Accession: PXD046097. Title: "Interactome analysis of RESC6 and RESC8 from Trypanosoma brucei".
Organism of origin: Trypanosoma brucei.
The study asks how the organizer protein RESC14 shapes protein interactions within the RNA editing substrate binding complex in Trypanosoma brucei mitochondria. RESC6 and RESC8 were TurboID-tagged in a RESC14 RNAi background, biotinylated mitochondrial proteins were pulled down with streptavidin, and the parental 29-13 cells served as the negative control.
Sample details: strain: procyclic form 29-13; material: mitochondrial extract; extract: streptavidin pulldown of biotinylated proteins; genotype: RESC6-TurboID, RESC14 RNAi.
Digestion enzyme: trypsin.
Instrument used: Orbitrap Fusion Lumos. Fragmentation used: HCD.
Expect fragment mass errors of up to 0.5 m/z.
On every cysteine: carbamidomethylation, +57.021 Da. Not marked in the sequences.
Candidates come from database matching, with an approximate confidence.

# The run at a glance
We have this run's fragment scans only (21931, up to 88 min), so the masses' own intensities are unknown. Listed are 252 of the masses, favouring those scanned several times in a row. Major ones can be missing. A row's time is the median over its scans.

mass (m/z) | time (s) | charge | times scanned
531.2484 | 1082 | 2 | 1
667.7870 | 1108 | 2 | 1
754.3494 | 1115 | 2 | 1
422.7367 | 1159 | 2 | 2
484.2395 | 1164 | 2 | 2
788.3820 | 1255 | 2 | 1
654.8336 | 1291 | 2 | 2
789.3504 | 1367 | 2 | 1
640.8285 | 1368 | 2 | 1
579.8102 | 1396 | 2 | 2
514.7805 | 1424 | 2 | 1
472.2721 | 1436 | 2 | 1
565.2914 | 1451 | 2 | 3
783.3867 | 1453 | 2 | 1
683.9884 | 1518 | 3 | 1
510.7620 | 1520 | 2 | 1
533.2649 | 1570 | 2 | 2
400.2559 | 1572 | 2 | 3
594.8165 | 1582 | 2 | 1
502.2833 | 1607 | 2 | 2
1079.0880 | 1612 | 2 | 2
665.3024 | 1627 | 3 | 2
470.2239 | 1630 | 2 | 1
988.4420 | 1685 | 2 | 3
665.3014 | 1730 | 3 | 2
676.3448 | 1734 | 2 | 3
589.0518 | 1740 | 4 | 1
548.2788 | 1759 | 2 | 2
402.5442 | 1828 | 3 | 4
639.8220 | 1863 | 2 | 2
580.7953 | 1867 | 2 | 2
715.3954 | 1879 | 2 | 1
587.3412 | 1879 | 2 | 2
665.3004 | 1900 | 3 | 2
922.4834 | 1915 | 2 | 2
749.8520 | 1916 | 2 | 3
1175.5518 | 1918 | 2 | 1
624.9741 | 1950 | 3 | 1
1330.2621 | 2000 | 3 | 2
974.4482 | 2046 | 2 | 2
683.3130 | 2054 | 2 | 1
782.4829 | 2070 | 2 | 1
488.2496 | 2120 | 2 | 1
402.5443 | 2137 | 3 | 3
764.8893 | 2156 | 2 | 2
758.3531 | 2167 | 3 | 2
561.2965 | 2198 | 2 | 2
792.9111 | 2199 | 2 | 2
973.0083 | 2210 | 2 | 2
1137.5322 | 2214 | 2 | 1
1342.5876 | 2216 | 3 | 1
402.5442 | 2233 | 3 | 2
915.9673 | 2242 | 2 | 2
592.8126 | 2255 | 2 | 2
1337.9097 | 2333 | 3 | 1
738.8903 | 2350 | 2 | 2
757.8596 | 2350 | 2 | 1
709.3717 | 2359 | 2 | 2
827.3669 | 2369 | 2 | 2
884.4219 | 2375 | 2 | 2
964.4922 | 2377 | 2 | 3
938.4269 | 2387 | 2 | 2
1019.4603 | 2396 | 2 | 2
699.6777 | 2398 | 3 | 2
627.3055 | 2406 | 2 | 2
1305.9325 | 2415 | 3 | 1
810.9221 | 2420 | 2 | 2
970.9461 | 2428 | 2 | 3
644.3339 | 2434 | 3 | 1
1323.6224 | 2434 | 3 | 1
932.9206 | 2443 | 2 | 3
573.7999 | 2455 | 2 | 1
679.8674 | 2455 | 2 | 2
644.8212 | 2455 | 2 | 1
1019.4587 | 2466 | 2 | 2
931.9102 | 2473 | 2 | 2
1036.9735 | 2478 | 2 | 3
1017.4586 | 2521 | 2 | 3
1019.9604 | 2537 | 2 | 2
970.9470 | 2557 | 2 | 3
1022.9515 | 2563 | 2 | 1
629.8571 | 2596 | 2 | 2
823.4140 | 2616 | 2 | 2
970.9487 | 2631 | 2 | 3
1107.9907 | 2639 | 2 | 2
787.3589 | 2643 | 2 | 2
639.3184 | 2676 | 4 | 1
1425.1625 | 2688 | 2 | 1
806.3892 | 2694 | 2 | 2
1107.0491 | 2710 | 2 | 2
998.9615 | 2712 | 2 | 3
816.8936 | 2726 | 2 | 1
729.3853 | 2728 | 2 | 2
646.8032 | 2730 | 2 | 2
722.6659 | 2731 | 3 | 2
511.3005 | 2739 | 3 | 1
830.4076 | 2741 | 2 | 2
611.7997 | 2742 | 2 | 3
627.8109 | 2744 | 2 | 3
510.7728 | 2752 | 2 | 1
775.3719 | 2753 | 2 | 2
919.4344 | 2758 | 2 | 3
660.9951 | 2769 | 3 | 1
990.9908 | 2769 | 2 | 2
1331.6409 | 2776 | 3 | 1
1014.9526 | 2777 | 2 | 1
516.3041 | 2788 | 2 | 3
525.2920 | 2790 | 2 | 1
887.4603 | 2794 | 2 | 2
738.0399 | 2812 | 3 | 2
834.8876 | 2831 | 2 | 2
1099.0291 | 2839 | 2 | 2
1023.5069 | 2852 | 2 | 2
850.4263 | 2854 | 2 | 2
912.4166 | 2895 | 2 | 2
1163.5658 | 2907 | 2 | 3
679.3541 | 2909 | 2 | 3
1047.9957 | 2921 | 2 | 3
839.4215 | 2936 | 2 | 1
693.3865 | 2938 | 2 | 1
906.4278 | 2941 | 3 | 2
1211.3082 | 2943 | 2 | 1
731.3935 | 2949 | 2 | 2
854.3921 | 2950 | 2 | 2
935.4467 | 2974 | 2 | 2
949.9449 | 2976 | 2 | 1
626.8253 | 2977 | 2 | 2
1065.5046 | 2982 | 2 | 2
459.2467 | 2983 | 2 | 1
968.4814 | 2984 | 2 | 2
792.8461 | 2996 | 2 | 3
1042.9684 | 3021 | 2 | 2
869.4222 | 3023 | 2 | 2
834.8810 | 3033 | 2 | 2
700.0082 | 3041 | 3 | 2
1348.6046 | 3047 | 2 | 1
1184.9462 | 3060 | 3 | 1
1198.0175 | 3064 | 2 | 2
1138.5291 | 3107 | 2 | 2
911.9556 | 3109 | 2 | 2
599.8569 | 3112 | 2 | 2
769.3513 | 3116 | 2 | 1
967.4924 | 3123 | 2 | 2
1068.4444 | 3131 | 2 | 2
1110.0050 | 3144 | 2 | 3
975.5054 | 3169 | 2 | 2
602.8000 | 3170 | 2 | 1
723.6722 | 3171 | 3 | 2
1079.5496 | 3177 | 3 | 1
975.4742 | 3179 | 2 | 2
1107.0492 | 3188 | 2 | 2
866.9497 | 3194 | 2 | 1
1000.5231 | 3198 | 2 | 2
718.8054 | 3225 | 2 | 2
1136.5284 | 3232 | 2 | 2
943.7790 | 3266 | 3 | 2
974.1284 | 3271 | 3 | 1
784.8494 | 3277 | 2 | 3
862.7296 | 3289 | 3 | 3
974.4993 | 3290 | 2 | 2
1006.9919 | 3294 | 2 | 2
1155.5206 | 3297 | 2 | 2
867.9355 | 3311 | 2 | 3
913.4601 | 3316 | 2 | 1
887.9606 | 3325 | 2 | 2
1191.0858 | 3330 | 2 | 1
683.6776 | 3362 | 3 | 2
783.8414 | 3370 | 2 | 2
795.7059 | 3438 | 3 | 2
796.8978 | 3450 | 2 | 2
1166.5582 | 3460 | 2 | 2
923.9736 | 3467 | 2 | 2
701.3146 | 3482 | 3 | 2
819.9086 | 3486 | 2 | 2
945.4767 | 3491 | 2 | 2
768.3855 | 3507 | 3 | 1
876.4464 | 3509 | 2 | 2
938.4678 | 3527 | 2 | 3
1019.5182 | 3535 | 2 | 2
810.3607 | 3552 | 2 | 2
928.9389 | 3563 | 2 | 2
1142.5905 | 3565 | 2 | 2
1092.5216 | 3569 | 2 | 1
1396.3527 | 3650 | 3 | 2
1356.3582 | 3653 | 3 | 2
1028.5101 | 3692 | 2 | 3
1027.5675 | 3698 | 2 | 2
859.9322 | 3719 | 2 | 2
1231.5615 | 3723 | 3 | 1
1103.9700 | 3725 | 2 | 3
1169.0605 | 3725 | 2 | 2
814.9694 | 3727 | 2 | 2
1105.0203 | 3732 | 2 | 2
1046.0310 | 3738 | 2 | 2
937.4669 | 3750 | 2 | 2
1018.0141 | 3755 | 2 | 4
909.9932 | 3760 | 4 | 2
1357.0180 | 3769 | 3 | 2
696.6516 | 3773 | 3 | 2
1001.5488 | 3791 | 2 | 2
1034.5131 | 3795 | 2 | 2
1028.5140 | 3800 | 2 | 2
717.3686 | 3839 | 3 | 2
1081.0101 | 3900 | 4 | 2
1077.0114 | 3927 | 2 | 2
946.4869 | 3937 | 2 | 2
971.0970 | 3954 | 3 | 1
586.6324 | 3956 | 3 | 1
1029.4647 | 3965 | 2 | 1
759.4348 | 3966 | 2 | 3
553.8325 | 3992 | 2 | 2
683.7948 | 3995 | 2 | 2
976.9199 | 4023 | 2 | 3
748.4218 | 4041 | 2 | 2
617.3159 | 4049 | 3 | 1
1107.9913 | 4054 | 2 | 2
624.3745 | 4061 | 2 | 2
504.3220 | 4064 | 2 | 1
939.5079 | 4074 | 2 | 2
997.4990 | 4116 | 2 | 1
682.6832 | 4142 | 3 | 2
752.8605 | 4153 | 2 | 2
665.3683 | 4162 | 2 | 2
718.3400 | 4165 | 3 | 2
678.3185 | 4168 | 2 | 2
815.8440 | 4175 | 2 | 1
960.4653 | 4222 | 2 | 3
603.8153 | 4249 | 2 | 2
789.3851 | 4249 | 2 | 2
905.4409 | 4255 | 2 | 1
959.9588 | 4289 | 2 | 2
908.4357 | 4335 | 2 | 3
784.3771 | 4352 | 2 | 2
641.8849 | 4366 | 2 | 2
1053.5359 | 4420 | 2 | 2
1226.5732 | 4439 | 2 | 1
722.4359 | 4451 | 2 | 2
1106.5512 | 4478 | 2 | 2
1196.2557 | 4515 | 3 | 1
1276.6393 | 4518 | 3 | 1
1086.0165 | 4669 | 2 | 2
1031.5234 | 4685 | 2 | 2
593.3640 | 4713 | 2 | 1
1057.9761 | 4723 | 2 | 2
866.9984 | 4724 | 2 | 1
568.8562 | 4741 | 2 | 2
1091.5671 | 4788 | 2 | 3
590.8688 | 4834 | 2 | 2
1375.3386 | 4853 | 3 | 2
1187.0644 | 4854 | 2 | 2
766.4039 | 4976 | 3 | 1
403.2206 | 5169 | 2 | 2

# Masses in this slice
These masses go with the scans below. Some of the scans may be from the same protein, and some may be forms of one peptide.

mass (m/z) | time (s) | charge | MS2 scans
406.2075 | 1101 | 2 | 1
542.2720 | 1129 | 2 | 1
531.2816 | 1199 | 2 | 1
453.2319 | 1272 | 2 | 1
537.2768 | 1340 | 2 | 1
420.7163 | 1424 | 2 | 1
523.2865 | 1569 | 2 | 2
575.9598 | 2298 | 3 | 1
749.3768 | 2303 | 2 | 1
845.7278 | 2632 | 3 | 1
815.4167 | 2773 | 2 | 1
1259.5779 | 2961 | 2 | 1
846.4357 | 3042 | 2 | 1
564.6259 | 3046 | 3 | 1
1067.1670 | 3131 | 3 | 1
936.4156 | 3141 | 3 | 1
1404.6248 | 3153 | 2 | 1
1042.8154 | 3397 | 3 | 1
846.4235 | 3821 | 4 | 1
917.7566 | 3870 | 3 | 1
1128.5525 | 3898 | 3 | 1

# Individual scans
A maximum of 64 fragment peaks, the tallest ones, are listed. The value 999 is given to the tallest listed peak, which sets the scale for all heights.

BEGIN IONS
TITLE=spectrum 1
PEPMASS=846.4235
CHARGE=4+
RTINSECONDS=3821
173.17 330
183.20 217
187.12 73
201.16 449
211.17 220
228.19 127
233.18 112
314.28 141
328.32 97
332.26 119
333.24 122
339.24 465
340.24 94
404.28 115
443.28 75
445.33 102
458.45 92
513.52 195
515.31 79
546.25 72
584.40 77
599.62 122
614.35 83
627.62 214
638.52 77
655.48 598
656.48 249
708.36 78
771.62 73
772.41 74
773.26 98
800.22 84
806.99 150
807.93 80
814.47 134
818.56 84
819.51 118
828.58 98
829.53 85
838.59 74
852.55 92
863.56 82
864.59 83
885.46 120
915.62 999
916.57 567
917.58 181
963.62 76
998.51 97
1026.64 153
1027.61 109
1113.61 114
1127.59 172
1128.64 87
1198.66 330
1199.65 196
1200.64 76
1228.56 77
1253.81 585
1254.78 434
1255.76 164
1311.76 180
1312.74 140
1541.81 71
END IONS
Possible sequences:
1. SLLPSRGDEGDAIDDGEECIPLQPYPLLNAK [almost certain]
Protein: Acetyl-CoA carboxylase, putative (Tb08.10K10.720, Q57YR7)
Assigned peaks:
173.17 a2
183.20 b2-H2O
201.16 b2
314.28 b3
332.26 y3
445.33 y4
458.45 y8 2+
627.62 y11 2+
638.52 y6-NH3
655.48 y6
771.62 b15 2+
800.22 b16 2+
818.56 y7
828.58 y14 2+
864.59 b17 2+
915.62 y8
916.57 y8 isotope
1026.64 y9-NH3
1027.61 y9-NH3 isotope
1127.59 b11
1198.66 b12
1199.65 b12 isotope
1253.81 y11
1254.78 y11 isotope
1311.76 b13
1312.74 b13 isotope
1541.81 b15

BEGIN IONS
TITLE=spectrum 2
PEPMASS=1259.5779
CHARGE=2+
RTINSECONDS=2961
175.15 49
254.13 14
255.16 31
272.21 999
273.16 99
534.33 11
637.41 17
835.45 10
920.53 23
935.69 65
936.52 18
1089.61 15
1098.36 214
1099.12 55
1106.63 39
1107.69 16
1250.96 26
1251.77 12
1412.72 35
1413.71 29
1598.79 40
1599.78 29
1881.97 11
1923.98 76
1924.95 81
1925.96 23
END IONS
Possible sequences:
1. [Gln->pyro-Glu]-QPDPIDRDVTYEPSGVESYDPR [highly likely]
Protein: Acetyl-CoA carboxylase, putative (Tb08.10K10.720, Q57YR7)
Assigned peaks:
175.15 y1
255.16 y2-NH3
272.21 y2
534.33 b5
637.41 y5
920.53 b8
935.69 y16 2+
1089.61 y10-NH3
1098.36 y19 2+
1106.63 y10
1107.69 y10 isotope
1412.72 b12
1413.71 b12 isotope
1598.79 y14
1599.78 y14 isotope
1881.97 b17

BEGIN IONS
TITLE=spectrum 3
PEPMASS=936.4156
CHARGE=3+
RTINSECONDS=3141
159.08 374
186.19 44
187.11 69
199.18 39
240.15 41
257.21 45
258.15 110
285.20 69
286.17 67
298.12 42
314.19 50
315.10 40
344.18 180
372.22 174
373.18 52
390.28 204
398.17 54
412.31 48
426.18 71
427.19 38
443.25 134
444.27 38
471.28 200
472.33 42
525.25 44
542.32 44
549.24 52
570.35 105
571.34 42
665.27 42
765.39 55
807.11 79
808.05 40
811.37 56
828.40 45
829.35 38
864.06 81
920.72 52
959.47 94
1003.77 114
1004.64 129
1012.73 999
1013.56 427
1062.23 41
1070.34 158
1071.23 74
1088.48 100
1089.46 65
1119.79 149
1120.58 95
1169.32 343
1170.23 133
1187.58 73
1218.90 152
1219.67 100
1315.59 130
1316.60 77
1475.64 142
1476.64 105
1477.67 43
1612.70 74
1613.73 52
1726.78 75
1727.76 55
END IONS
Possible sequences:
1. GGAWVVVDPSINHCGAVEMYCDGSAR [almost certain]
Protein: Acetyl-CoA carboxylase, putative (Tb08.10K10.720, Q57YR7)
Assigned peaks:
159.08 immonium W
186.19 b3
344.18 a4
372.22 b4
373.18 b4 isotope
390.28 y4
443.25 a5
471.28 b5
472.33 b5 isotope
542.32 a6
570.35 b6
571.34 b6 isotope
665.27 y6
811.37 y7-NH3
828.40 y7
864.06 y15 2+
920.72 y16 2+
959.47 y8
1012.73 y18 2+
1070.34 y19 2+ or y9-H2O
1088.48 y9
1089.46 y9 isotope
1119.79 y20 2+
1169.32 y21 2+
1187.58 y10
1218.90 y22 2+
1315.59 y12
1316.60 y12 isotope
1475.64 y13
1476.64 y13 isotope
1612.70 y14
1613.73 y14 isotope
1726.78 y15
1727.76 y15 isotope

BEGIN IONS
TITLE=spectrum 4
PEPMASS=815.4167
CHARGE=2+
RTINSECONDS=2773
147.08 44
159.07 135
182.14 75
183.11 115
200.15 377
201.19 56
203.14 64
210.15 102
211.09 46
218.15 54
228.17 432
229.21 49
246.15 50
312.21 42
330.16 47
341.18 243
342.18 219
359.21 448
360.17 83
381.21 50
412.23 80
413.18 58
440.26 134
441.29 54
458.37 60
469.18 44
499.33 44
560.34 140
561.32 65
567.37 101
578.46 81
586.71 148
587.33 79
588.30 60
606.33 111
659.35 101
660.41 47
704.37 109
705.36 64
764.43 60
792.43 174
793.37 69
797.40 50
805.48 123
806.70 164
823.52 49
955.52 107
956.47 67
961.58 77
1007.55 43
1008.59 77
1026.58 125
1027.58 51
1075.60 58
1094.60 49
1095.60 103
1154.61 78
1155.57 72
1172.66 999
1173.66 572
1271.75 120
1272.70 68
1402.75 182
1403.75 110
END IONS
Possible sequences:
1. QVMVPNGVTHWYAK [almost certain]
Protein: Acetyl-CoA carboxylase, putative (Tb08.10K10.720, Q57YR7)
Assigned peaks:
147.08 y1
159.07 immonium W
200.15 a2
210.15 b2-H2O
218.15 y2
228.17 b2
341.18 b3-H2O
359.21 b3
360.17 b3 isotope
381.21 y3
440.26 b4-H2O
458.37 b4
567.37 y4
586.71 y10 2+
704.37 y5
705.36 y5 isotope
797.40 a8
805.48 y6
806.70 p-H2O 2+
961.58 y8
1075.60 y9
1154.61 y10-H2O
1172.66 y10
1173.66 y10 isotope
1271.75 y11
1272.70 y11 isotope
1402.75 y12
1403.75 y12 isotope

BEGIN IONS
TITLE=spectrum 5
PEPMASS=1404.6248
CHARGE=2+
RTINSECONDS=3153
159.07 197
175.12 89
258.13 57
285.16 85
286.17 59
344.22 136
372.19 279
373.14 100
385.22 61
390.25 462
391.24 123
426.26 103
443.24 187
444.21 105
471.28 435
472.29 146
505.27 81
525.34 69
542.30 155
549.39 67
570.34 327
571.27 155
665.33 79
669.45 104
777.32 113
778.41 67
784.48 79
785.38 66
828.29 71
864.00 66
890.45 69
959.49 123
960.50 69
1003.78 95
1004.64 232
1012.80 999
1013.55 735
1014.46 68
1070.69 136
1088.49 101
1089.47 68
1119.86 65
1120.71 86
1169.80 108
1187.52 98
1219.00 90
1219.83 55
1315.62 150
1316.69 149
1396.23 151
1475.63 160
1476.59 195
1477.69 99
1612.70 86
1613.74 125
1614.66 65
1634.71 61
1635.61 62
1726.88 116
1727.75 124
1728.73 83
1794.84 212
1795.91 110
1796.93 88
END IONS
Against scan 3, this peptide measures about 1.01 Da heavier. Recurring here: that scan's y9, y10, y12, y13, y14, y18 2+, y21 2+ and y22 2+.
Possible sequences:
1. GGAWVVVDPSIN[Deamidated]HCGAVEMYCDGSAR [about even]
2. GGAWVVVDPSINHCGAVEMYCDGSAR at M+1 [less likely]
A deamidated peptide is hard to tell from a heavier isotope of the unmodified one.
Protein: Acetyl-CoA carboxylase, putative (Tb08.10K10.720, Q57YR7), if the peptide is right
Assigned peaks (first sequence):
159.07 immonium W
175.12 y1
344.22 a4
372.19 b4
373.14 b4 isotope
390.25 y4
391.24 y4 isotope
443.24 a5
471.28 b5
472.29 b5 isotope
505.27 y5
542.30 a6
570.34 b6
571.27 b6 isotope
665.33 y6
669.45 b7
784.48 b8
828.29 y7
959.49 y8
960.50 y8 isotope
1012.80 y18 2+
1070.69 y19 2+
1088.49 y9
1089.47 y9 isotope
1169.80 y21 2+
1187.52 y10
1219.00 y22 2+
1315.62 y12
1475.63 y13
1612.70 y14
1727.75 y15
1728.73 y15 isotope

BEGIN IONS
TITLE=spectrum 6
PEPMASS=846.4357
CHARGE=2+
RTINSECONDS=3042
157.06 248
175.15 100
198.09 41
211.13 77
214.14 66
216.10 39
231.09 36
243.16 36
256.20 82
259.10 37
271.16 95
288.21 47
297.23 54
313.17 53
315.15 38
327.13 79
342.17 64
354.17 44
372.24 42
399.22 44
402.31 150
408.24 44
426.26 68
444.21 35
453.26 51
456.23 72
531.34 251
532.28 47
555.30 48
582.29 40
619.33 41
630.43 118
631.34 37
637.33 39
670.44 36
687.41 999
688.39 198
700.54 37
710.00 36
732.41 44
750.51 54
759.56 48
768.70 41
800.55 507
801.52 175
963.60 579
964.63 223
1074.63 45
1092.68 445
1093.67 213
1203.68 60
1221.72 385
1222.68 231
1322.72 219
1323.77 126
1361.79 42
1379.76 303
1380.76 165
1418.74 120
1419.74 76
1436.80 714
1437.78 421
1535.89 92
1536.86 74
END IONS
Possible sequences:
1. GVVGGTEEYLGVENLR [almost certain]
Protein: Acetyl-CoA carboxylase, putative (Tb08.10K10.720, Q57YR7)
Assigned peaks:
157.06 b2
175.15 y1
256.20 b3
271.16 y2-NH3
288.21 y2
313.17 b4
402.31 y3
453.26 b6-H2O
531.34 y4
532.28 y4 isotope
582.29 b7-H2O
630.43 y5
631.34 y5 isotope
670.44 y6-NH3
687.41 y6
688.39 y6 isotope
710.00 y13-H2O 2+
800.55 y7
801.52 y7 isotope
963.60 y8
964.63 y8 isotope
1074.63 y9-H2O
1092.68 y9
1093.67 y9 isotope
1203.68 y10-H2O
1221.72 y10
1222.68 y10 isotope
1322.72 y11
1323.77 y11 isotope
1361.79 y12-H2O
1379.76 y12
1380.76 y12 isotope
1418.74 y13-H2O
1436.80 y13
1437.78 y13 isotope
1535.89 y14
1536.86 y14 isotope

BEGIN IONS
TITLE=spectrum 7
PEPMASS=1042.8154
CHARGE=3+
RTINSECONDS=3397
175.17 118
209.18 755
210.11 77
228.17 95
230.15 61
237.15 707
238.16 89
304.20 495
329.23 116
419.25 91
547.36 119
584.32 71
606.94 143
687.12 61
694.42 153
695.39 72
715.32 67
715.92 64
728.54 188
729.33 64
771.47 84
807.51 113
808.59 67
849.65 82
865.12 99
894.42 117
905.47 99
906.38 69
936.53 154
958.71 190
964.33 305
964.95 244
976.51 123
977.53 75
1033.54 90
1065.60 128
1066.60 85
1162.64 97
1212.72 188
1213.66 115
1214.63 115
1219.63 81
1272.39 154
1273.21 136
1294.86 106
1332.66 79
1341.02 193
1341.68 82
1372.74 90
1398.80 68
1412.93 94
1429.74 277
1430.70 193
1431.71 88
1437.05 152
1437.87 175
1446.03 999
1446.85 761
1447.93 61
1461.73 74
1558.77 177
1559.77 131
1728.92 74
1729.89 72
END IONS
Possible sequences:
1. HVPLHGEQNEAGEGLEGCFEELFKDER [almost certain]
Protein: Acetyl-CoA carboxylase, putative (Tb08.10K10.720, Q57YR7)
Assigned peaks:
175.17 y1
209.18 a2
237.15 b2
304.20 y2
419.25 y3
547.36 y4
584.32 b5
606.94 b11 2+ or y9 2+
687.12 y10 2+
694.42 y5
695.39 y5 isotope
715.32 y11 2+
728.54 b14 2+
807.51 y6
808.59 y6 isotope
849.65 b16 2+
865.12 y14 2+
894.42 y23 3+
936.53 y7
964.33 y25 3+
1065.60 y8
1066.60 y8 isotope
1212.72 y9 or b11
1272.39 y22 2+
1341.02 y23 2+
1372.74 y10
1398.80 b13
1429.74 y11
1430.70 y11 isotope
1446.03 y25 2+
1558.77 y12
1559.77 y12 isotope
1728.92 y14
1729.89 y14 isotope

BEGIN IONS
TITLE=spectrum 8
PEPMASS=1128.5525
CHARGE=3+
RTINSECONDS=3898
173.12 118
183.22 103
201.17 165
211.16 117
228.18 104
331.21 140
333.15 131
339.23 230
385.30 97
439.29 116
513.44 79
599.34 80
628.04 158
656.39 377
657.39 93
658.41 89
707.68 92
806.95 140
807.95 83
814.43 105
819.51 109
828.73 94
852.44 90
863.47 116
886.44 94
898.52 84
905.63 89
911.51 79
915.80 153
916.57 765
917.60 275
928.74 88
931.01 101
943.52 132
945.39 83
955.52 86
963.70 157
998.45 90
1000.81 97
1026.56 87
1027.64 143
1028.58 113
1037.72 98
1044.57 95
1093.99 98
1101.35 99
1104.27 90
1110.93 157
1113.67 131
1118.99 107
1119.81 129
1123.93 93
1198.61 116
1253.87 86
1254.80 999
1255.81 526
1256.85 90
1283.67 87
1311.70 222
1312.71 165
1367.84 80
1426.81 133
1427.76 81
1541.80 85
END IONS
Compared with scan 1, the neutral mass is about 0.97 Da heavier. Shared peaks include scan 1's b2, b12, b13, b15 and y11 2+.
Possible sequences:
1. SLLPSRGDEGDAIDDGEECIPLQPYPLLN[Deamidated]AK [highly likely]
Protein: Acetyl-CoA carboxylase, putative (Tb08.10K10.720, Q57YR7)
Assigned peaks:
173.12 a2
183.22 b2-H2O
201.17 b2
333.15 y3
628.04 y11 2+
656.39 y6
657.39 y6 isotope
819.51 y7
898.52 y8-H2O
916.57 y8
917.60 y8 isotope
955.52 b9
1026.56 y9-H2O
1027.64 y9-NH3
1028.58 y9-NH3 isotope
1044.57 y9
1198.61 b12
1254.80 y11
1255.81 y11 isotope
1311.70 b13
1312.71 b13 isotope
1367.84 y12
1426.81 b14
1427.76 b14 isotope
1541.80 b15

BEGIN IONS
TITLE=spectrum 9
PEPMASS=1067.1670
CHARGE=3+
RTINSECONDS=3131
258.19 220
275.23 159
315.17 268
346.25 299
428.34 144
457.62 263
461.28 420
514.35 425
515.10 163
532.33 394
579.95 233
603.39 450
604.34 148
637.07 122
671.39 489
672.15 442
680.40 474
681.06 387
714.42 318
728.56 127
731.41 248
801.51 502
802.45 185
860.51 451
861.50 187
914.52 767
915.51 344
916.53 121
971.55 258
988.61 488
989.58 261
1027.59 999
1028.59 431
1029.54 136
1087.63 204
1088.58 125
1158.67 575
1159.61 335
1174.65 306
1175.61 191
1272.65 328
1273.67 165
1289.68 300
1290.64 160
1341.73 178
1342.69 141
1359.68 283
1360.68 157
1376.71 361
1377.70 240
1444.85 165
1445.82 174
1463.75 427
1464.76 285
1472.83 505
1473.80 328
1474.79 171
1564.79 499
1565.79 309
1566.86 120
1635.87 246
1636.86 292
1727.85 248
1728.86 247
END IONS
Possible sequences:
1. RAQNSEDILMNSLYTSSDSVQEQAADAQK [almost certain]
Protein: Acetyl-CoA carboxylase, putative (Tb08.10K10.720, Q57YR7)
Assigned peaks:
258.19 y2-NH3
275.23 y2
346.25 y3
461.28 y4
514.35 b9 2+ or y5-H2O
532.33 y5
579.95 b10 2+
603.39 y6
604.34 y6 isotope
637.07 b11 2+
680.40 b12 2+
714.42 y7-NH3
731.41 y7
801.51 b7
802.45 b7 isotope
860.51 y8
861.50 y8 isotope
914.52 b8
915.51 b8 isotope
971.55 y9-NH3
988.61 y9
989.58 y9 isotope
1027.59 b9
1028.59 b9 isotope
1087.63 y10
1088.58 y10 isotope
1158.67 b10
1159.61 b10 isotope
1174.65 y11
1175.61 y11 isotope
1272.65 b11
1273.67 b11 isotope
1289.68 y12
1290.64 y12 isotope
1341.73 b12-H2O
1359.68 b12
1360.68 b12 isotope
1376.71 y13
1377.70 y13 isotope
1444.85 a13
1463.75 y14
1464.76 y14 isotope
1472.83 b13
1473.80 b13 isotope
1564.79 y15
1565.79 y15 isotope
1635.87 b14
1636.86 b14 isotope
1727.85 y16
1728.86 y16 isotope

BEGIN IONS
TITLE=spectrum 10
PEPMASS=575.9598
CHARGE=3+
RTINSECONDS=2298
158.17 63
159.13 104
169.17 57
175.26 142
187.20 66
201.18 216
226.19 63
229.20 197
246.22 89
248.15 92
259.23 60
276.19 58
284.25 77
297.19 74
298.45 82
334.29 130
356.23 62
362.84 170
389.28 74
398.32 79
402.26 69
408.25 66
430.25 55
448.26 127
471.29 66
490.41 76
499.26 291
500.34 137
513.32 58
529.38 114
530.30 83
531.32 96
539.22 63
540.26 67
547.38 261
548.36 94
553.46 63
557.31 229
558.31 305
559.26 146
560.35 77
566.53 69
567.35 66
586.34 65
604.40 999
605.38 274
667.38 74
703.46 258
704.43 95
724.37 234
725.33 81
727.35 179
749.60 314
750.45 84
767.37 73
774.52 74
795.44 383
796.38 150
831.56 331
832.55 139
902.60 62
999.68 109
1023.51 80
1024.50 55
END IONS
Possible sequences:
1. VEPPSGCPAGAVGGTLTR [almost certain]
Protein: Acetyl-CoA carboxylase, putative (Tb08.10K10.720, Q57YR7)
Assigned peaks:
158.17 y1-NH3
175.26 y1
201.18 a2
229.20 b2
259.23 y2-NH3
276.19 y2
389.28 y3
448.26 b9 2+
490.41 y4
529.38 y5-H2O
547.38 y5
548.36 y5 isotope
567.35 b6
586.34 y6-H2O
604.40 y6
605.38 y6 isotope
703.46 y7
704.43 y7 isotope
727.35 b7
749.60 y16 2+
774.52 y8
831.56 y9
832.55 y9 isotope
902.60 y10
999.68 y11
1023.51 b11
1024.50 b11 isotope

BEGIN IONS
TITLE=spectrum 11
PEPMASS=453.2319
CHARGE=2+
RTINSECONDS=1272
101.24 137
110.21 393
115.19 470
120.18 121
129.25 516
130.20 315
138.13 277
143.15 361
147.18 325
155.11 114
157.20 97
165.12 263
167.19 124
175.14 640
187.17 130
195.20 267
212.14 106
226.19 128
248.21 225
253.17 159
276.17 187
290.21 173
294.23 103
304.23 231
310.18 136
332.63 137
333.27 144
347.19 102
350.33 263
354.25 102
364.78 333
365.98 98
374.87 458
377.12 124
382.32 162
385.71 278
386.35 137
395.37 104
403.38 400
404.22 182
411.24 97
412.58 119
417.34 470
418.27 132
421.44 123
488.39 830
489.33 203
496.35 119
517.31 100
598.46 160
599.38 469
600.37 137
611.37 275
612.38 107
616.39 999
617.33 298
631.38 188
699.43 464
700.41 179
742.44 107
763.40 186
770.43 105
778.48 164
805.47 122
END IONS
Possible sequences:
1. AAM[Oxidation]QALER [almost certain]
Protein: Acetyl-CoA carboxylase, putative (Tb08.10K10.720, Q57YR7)
Assigned peaks:
115.19 a2
143.15 b2
157.20 y1-H2O
175.14 y1
290.21 b3
304.23 y2
382.32 y6 2+
417.34 y3
488.39 y4
616.39 y5
617.33 y5 isotope
763.40 y6

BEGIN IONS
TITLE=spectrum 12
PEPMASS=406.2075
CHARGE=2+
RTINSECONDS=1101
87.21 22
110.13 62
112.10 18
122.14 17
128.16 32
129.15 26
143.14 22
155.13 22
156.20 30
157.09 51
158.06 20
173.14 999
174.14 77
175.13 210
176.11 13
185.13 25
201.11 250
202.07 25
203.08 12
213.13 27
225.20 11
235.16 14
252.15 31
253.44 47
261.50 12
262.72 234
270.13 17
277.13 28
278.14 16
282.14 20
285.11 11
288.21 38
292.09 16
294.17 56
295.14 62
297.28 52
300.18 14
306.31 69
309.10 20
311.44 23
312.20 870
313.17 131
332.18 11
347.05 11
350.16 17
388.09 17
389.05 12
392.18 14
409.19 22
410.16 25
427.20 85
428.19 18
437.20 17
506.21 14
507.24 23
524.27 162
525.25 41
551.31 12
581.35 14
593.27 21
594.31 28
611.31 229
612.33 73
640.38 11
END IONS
Possible sequences:
1. SLSPDHR [almost certain]
Protein: Acetyl-CoA carboxylase, putative (Tb08.10K10.720, Q57YR7)
Assigned peaks:
110.13 immonium H
157.09 y1-H2O
173.14 a2
175.13 y1
201.11 b2
262.72 y4 2+
288.21 b3
294.17 y2-H2O
295.14 y2-NH3
312.20 y2
409.19 y3-H2O
410.16 y3-NH3
427.20 y3
428.19 y3 isotope
507.24 y4-NH3
524.27 y4
525.25 y4 isotope
593.27 y5-H2O
594.31 y5-NH3
611.31 y5
612.33 y5 isotope

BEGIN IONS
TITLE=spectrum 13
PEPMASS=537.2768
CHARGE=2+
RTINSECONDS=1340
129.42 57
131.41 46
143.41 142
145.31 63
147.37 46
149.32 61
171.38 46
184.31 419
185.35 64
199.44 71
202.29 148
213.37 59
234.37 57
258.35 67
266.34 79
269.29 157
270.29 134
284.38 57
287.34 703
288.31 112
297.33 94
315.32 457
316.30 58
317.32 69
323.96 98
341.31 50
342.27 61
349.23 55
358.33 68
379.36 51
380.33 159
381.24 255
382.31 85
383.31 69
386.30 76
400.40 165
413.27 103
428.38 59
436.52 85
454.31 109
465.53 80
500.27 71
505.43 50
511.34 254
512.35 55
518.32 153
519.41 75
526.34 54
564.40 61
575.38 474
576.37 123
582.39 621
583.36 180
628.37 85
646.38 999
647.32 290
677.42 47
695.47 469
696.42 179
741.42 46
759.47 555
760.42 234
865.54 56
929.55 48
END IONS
Possible sequences:
1. GSGLIAGHM[Oxidation]SK [almost certain]
Protein: Acetyl-CoA carboxylase, putative (Tb08.10K10.720, Q57YR7)
Assigned peaks:
202.29 b3
287.34 a4
297.33 b4-H2O
315.32 b4
323.96 y6 2+
380.33 y7 2+
381.24 y3
382.31 y3 isotope
428.38 b5
465.53 y9 2+
500.27 y4-H2O
518.32 y4
575.38 y5
576.37 y5 isotope
628.37 y6-H2O
646.38 y6
647.32 y6 isotope
741.42 y7-H2O
759.47 y7
760.42 y7 isotope
929.55 y9

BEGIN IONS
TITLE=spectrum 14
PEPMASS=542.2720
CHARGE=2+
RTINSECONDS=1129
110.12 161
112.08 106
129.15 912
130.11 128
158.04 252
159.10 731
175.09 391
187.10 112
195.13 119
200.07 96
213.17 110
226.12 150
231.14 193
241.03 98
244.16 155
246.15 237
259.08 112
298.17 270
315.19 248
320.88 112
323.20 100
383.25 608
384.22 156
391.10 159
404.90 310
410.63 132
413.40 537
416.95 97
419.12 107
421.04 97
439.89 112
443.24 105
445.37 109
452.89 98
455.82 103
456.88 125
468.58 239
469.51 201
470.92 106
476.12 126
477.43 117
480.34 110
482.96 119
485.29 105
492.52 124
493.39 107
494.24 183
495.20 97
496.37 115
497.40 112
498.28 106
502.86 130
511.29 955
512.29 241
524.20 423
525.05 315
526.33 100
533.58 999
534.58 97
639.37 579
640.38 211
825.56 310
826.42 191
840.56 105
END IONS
Possible sequences:
1. EEWKQHAR [almost certain]
Protein: Acetyl-CoA carboxylase, putative (Tb08.10K10.720, Q57YR7)
Assigned peaks:
110.12 immonium H
159.10 immonium W
175.09 y1
231.14 a2
241.03 b2-H2O
246.15 y2
259.08 b2
383.25 y3
384.22 y3 isotope
413.40 y6 2+
494.24 y4-NH3
511.29 y4
512.29 y4 isotope
533.58 p-H2O 2+
639.37 y5
640.38 y5 isotope
825.56 y6
826.42 y6 isotope

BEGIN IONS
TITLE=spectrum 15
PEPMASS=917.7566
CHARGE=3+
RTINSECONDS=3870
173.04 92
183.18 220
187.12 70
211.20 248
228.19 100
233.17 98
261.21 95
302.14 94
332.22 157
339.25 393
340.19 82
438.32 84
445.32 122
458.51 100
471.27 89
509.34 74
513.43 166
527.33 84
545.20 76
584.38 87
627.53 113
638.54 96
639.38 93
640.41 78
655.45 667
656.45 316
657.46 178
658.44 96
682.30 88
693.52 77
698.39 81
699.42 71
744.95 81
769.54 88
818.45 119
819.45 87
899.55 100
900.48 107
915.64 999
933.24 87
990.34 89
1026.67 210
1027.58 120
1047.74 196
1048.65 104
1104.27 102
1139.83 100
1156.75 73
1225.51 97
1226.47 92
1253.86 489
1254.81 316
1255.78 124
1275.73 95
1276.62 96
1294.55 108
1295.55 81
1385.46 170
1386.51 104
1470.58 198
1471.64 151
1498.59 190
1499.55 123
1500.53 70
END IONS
Against scan 1, this peptide measures about 631.42 Da lighter. The peaks in common include that scan's y3, y4, y6, y7, y8, y8 2+, y11 and y11 2+.
Possible sequences:
1. GDEGDAIDDGEECIPLQPYPLLNAK + a sodium ion in place of a proton (+21.982 Da) (site open) [highly likely]
Protein: Acetyl-CoA carboxylase, putative (Tb08.10K10.720, Q57YR7)
Assigned peaks:
173.04 b2
302.14 b3
332.22 y3
445.32 y4
458.51 y8 2+
545.20 b6
627.53 y11 2+
655.45 y6
656.45 y6 isotope
693.52 b13 2+
818.45 y7
915.64 y8
990.34 y17 2+
1026.67 y9-NH3
1027.58 y9-NH3 isotope
1047.74 y18 2+
1104.27 y19 2+
1139.83 y20 2+
1156.75 y10
1225.51 b12 or y22 2+
1253.86 y11
1254.81 y11 isotope
1385.46 b13
1386.51 b13 isotope
1498.59 b14
1499.55 b14 isotope

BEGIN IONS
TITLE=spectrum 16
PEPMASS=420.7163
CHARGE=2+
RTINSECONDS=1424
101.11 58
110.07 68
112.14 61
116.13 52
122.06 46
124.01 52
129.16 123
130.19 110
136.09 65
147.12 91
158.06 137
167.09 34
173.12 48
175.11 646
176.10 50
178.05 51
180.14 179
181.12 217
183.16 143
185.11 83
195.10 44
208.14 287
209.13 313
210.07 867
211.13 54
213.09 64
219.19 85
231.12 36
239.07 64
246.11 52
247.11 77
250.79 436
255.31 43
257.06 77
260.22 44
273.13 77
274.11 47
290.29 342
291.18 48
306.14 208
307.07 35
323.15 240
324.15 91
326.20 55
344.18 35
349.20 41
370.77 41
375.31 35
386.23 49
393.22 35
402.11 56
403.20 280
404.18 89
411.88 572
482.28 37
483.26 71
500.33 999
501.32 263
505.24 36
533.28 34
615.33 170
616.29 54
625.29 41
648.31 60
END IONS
Possible sequences:
1. QPDPIDR [almost certain]
Protein: Acetyl-CoA carboxylase, putative (Tb08.10K10.720, Q57YR7)
Assigned peaks:
101.11 a1
158.06 y1-NH3
175.11 y1
208.14 b2-H2O
209.13 b2-NH3
250.79 y4 2+
273.13 y2-NH3
290.29 y2
323.15 b3-H2O
386.23 y3-NH3
403.20 y3
404.18 y3 isotope
411.88 p-H2O 2+
482.28 y4-H2O
483.26 y4-NH3
500.33 y4
501.32 y4 isotope
533.28 b5-H2O
615.33 y5
616.29 y5 isotope
648.31 b6-H2O

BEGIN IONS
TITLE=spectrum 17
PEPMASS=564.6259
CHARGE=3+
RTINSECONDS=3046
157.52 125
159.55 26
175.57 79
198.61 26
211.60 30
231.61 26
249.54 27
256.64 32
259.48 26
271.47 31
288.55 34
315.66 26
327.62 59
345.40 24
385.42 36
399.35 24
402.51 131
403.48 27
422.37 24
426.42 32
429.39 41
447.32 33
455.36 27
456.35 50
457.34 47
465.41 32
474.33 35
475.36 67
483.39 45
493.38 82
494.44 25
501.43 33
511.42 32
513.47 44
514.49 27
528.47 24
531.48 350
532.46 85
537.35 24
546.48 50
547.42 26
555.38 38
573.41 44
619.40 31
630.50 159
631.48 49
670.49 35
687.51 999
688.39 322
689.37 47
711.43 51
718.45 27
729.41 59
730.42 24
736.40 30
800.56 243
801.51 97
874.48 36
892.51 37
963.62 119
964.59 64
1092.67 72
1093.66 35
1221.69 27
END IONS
Same neutral mass as scan 6, at another charge and at about the same time. Shared peaks include that scan's y3, y4, y5, y6, y7, y8, y9 and y10.
Possible sequences:
1. GVVGGTEEYLGVENLR [almost certain]
Protein: Acetyl-CoA carboxylase, putative (Tb08.10K10.720, Q57YR7)
Assigned peaks:
157.52 b4 2+
402.51 y3
403.48 y3 isotope
513.47 y4-H2O
531.48 y4
532.46 y4 isotope
630.50 y5
631.48 y5 isotope
670.49 y6-NH3
687.51 y6
688.39 y6 isotope
711.43 b8-H2O
729.41 b8
730.42 b8 isotope
800.56 y7
801.51 y7 isotope
874.48 b9-H2O
892.51 b9
963.62 y8
964.59 y8 isotope
1092.67 y9
1093.66 y9 isotope
1221.69 y10

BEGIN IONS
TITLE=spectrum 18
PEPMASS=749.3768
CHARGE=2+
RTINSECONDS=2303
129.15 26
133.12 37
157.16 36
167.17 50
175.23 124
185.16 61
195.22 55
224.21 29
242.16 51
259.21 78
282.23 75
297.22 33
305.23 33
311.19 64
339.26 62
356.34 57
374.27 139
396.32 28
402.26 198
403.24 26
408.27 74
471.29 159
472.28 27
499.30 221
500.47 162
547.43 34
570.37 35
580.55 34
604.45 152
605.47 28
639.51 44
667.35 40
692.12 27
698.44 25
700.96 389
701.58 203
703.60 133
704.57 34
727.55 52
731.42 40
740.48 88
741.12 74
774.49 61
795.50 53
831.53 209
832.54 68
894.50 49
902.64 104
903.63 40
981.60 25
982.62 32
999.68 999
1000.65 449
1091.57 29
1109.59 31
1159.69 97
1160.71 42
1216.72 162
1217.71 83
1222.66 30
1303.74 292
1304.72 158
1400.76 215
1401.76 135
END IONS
Compared with scan 10, the neutral mass is about 228.12 Da lighter. Recurring here: that scan's y1, y5, y6, y7, y8, y9, y10 and y11. Shifted by that mass: that scan's b6 to 339.26 (b4 here), b7 to 499.30 (b5 here), b11 to 795.50 (b9 here).
Possible sequences:
1. PPSGCPAGAVGGTLTR [almost certain]
Protein: Acetyl-CoA carboxylase, putative (Tb08.10K10.720, Q57YR7)
Assigned peaks:
157.16 y1-H2O
167.17 a2
175.23 y1
195.22 b2
259.21 y2-NH3
282.23 b3
311.19 a4
339.26 b4
471.29 a5
499.30 b5
547.43 y5
580.55 y12 2+
604.45 y6
605.47 y6 isotope
639.51 a7
667.35 b7
700.96 y15 2+
703.60 y7
704.57 y7 isotope
740.48 p-H2O 2+
774.49 y8
795.50 b9
831.53 y9
832.54 y9 isotope
894.50 b10
902.64 y10
903.63 y10 isotope
981.60 y11-H2O
982.62 y11-NH3
999.68 y11
1000.65 y11 isotope
1091.57 b13-H2O
1109.59 b13
1159.69 y12
1160.71 y12 isotope
1216.72 y13
1217.71 y13 isotope
1222.66 b14
1303.74 y14
1304.72 y14 isotope
1400.76 y15
1401.76 y15 isotope

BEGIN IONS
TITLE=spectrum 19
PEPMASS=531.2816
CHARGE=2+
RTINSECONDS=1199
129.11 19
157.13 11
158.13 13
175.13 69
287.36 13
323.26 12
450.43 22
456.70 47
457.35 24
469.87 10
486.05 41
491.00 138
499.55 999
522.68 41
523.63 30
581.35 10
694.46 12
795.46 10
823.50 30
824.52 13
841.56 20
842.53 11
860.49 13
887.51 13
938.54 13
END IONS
Possible sequences:
1. RAAM[Oxidation]QALER [highly likely]
Protein: Acetyl-CoA carboxylase, putative (Tb08.10K10.720, Q57YR7)
Assigned peaks:
175.13 y1

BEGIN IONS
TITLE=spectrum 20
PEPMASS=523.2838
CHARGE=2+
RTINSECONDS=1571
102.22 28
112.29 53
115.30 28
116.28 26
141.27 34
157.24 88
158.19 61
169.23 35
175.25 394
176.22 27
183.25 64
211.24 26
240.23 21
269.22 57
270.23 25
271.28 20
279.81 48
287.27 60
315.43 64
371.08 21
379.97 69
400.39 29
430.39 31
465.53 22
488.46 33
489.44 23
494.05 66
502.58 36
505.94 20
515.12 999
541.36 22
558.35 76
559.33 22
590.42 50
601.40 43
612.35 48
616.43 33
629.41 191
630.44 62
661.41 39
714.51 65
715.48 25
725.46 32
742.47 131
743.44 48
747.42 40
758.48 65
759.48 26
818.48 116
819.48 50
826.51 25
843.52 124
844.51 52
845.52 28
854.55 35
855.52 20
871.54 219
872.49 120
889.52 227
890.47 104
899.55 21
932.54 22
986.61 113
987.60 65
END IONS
Against scan 11, the neutral mass is about 140.10 Da heavier. Shared peaks include that scan's y1 and y5. Moved by the same mass: that scan's b3 to 430.39 (b4 here).
Possible sequences:
1. RAAMQALER [almost certain]
Protein: Acetyl-CoA carboxylase, putative (Tb08.10K10.720, Q57YR7)
Assigned peaks:
157.24 y1-H2O
175.25 y1
211.24 b2-NH3
287.27 y2-NH3
430.39 b4
541.36 b5-NH3
558.35 b5
559.33 b5 isotope
601.40 a6
612.35 b6-NH3
616.43 y5
629.41 b6
630.44 b6 isotope
714.51 a7
725.46 b7-NH3
742.47 b7
743.44 b7 isotope
747.42 y6
818.48 y7
819.48 y7 isotope
843.52 a8
854.55 b8-NH3
855.52 b8-NH3 isotope
871.54 b8
889.52 y8
890.47 y8 isotope

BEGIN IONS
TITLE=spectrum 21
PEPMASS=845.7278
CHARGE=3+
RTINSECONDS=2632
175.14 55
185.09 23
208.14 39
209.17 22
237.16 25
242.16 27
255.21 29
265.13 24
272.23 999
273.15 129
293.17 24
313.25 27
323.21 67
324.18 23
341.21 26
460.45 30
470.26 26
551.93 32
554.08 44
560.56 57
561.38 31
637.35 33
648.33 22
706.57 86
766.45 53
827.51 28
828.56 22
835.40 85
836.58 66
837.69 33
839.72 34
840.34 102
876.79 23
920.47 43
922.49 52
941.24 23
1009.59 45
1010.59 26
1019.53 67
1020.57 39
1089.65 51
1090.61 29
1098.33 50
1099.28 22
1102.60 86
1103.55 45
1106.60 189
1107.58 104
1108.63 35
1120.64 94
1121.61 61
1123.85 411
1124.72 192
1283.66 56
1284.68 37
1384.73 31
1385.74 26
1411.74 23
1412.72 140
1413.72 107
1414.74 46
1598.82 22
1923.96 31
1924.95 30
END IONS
Relative to scan 2, the neutral mass is about 17.02 Da heavier. Recurring here: that scan's y1, y2, y5, y10, y14 and y19 2+.
Possible sequences:
1. QPDPIDRDVTYEPSGVESYDPR [highly likely]
Protein: Acetyl-CoA carboxylase, putative (Tb08.10K10.720, Q57YR7)
Assigned peaks:
175.14 y1
208.14 b2-H2O
255.21 y2-NH3
272.23 y2
313.25 a3
323.21 b3-H2O
341.21 b3
637.35 y5
648.33 b6-H2O
706.57 b12-H2O 2+
766.45 y6
835.40 b15 2+
920.47 b8-NH3
922.49 y8
1009.59 y9
1010.59 y9 isotope
1019.53 b9-NH3
1020.57 b9-NH3 isotope
1098.33 y19 2+
1106.60 y10
1107.58 y10 isotope
1120.64 b10-NH3
1121.61 b10-NH3 isotope
1123.85 b20-H2O 2+
1283.66 b11-NH3
1284.68 b11-NH3 isotope
1411.74 b12-H2O
1412.72 b12-NH3
1413.72 b12-NH3 isotope
1598.82 y14

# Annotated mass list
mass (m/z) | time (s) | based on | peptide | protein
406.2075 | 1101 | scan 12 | SLSPDHR | Tb08.10K10.720
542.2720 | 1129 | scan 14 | EEWKQHAR | Tb08.10K10.720
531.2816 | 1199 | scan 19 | RAAM[Oxidation]QALER | Tb08.10K10.720
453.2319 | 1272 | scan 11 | AAM[Oxidation]QALER | Tb08.10K10.720
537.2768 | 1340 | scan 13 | GSGLIAGHM[Oxidation]SK | Tb08.10K10.720
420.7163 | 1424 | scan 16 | QPDPIDR | Tb08.10K10.720
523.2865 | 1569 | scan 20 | RAAMQALER | Tb08.10K10.720
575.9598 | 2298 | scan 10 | VEPPSGCPAGAVGGTLTR | Tb08.10K10.720
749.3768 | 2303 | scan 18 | PPSGCPAGAVGGTLTR | Tb08.10K10.720
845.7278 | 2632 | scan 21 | QPDPIDRDVTYEPSGVESYDPR | Tb08.10K10.720
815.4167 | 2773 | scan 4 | QVMVPNGVTHWYAK | Tb08.10K10.720
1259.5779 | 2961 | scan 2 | [Gln->pyro-Glu]-QPDPIDRDVTYEPSGVESYDPR | Tb08.10K10.720
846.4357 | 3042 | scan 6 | GVVGGTEEYLGVENLR | Tb08.10K10.720
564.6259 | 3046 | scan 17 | GVVGGTEEYLGVENLR | Tb08.10K10.720
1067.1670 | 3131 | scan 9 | RAQNSEDILMNSLYTSSDSVQEQAADAQK | Tb08.10K10.720
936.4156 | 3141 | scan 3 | GGAWVVVDPSINHCGAVEMYCDGSAR | Tb08.10K10.720
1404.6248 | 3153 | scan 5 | GGAWVVVDPSIN[Deamidated]HCGAVEMYCDGSAR (uncertain) | Tb08.10K10.720, if the peptide is right
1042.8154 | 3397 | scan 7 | HVPLHGEQNEAGEGLEGCFEELFKDER | Tb08.10K10.720
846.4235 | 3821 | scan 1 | SLLPSRGDEGDAIDDGEECIPLQPYPLLNAK | Tb08.10K10.720
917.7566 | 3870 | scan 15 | GDEGDAIDDGEECIPLQPYPLLNAK with a sodium ion in place of a proton (+21.982 Da) (unlocalised) | Tb08.10K10.720
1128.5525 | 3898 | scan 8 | SLLPSRGDEGDAIDDGEECIPLQPYPLLN[Deamidated]AK | Tb08.10K10.720

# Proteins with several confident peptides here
- Scans 1, 2, 3, 4, 6, 7, 8, 9, 10, 11, 12, 13, 14, 15, 16, 17, 18, 19, 20 and 21: 16 peptides of Acetyl-CoA carboxylase, putative (Tb08.10K10.720, Q57YR7). These scans cover residues 1337-1383, 1393-1423, 1451-1458, 1636-1662, 1726-1739, 1773-1794, 1942-1967, 1999-2005, 2140-2166 and 2169-2177 of its 2181 residues. Scan 5 may belong here too.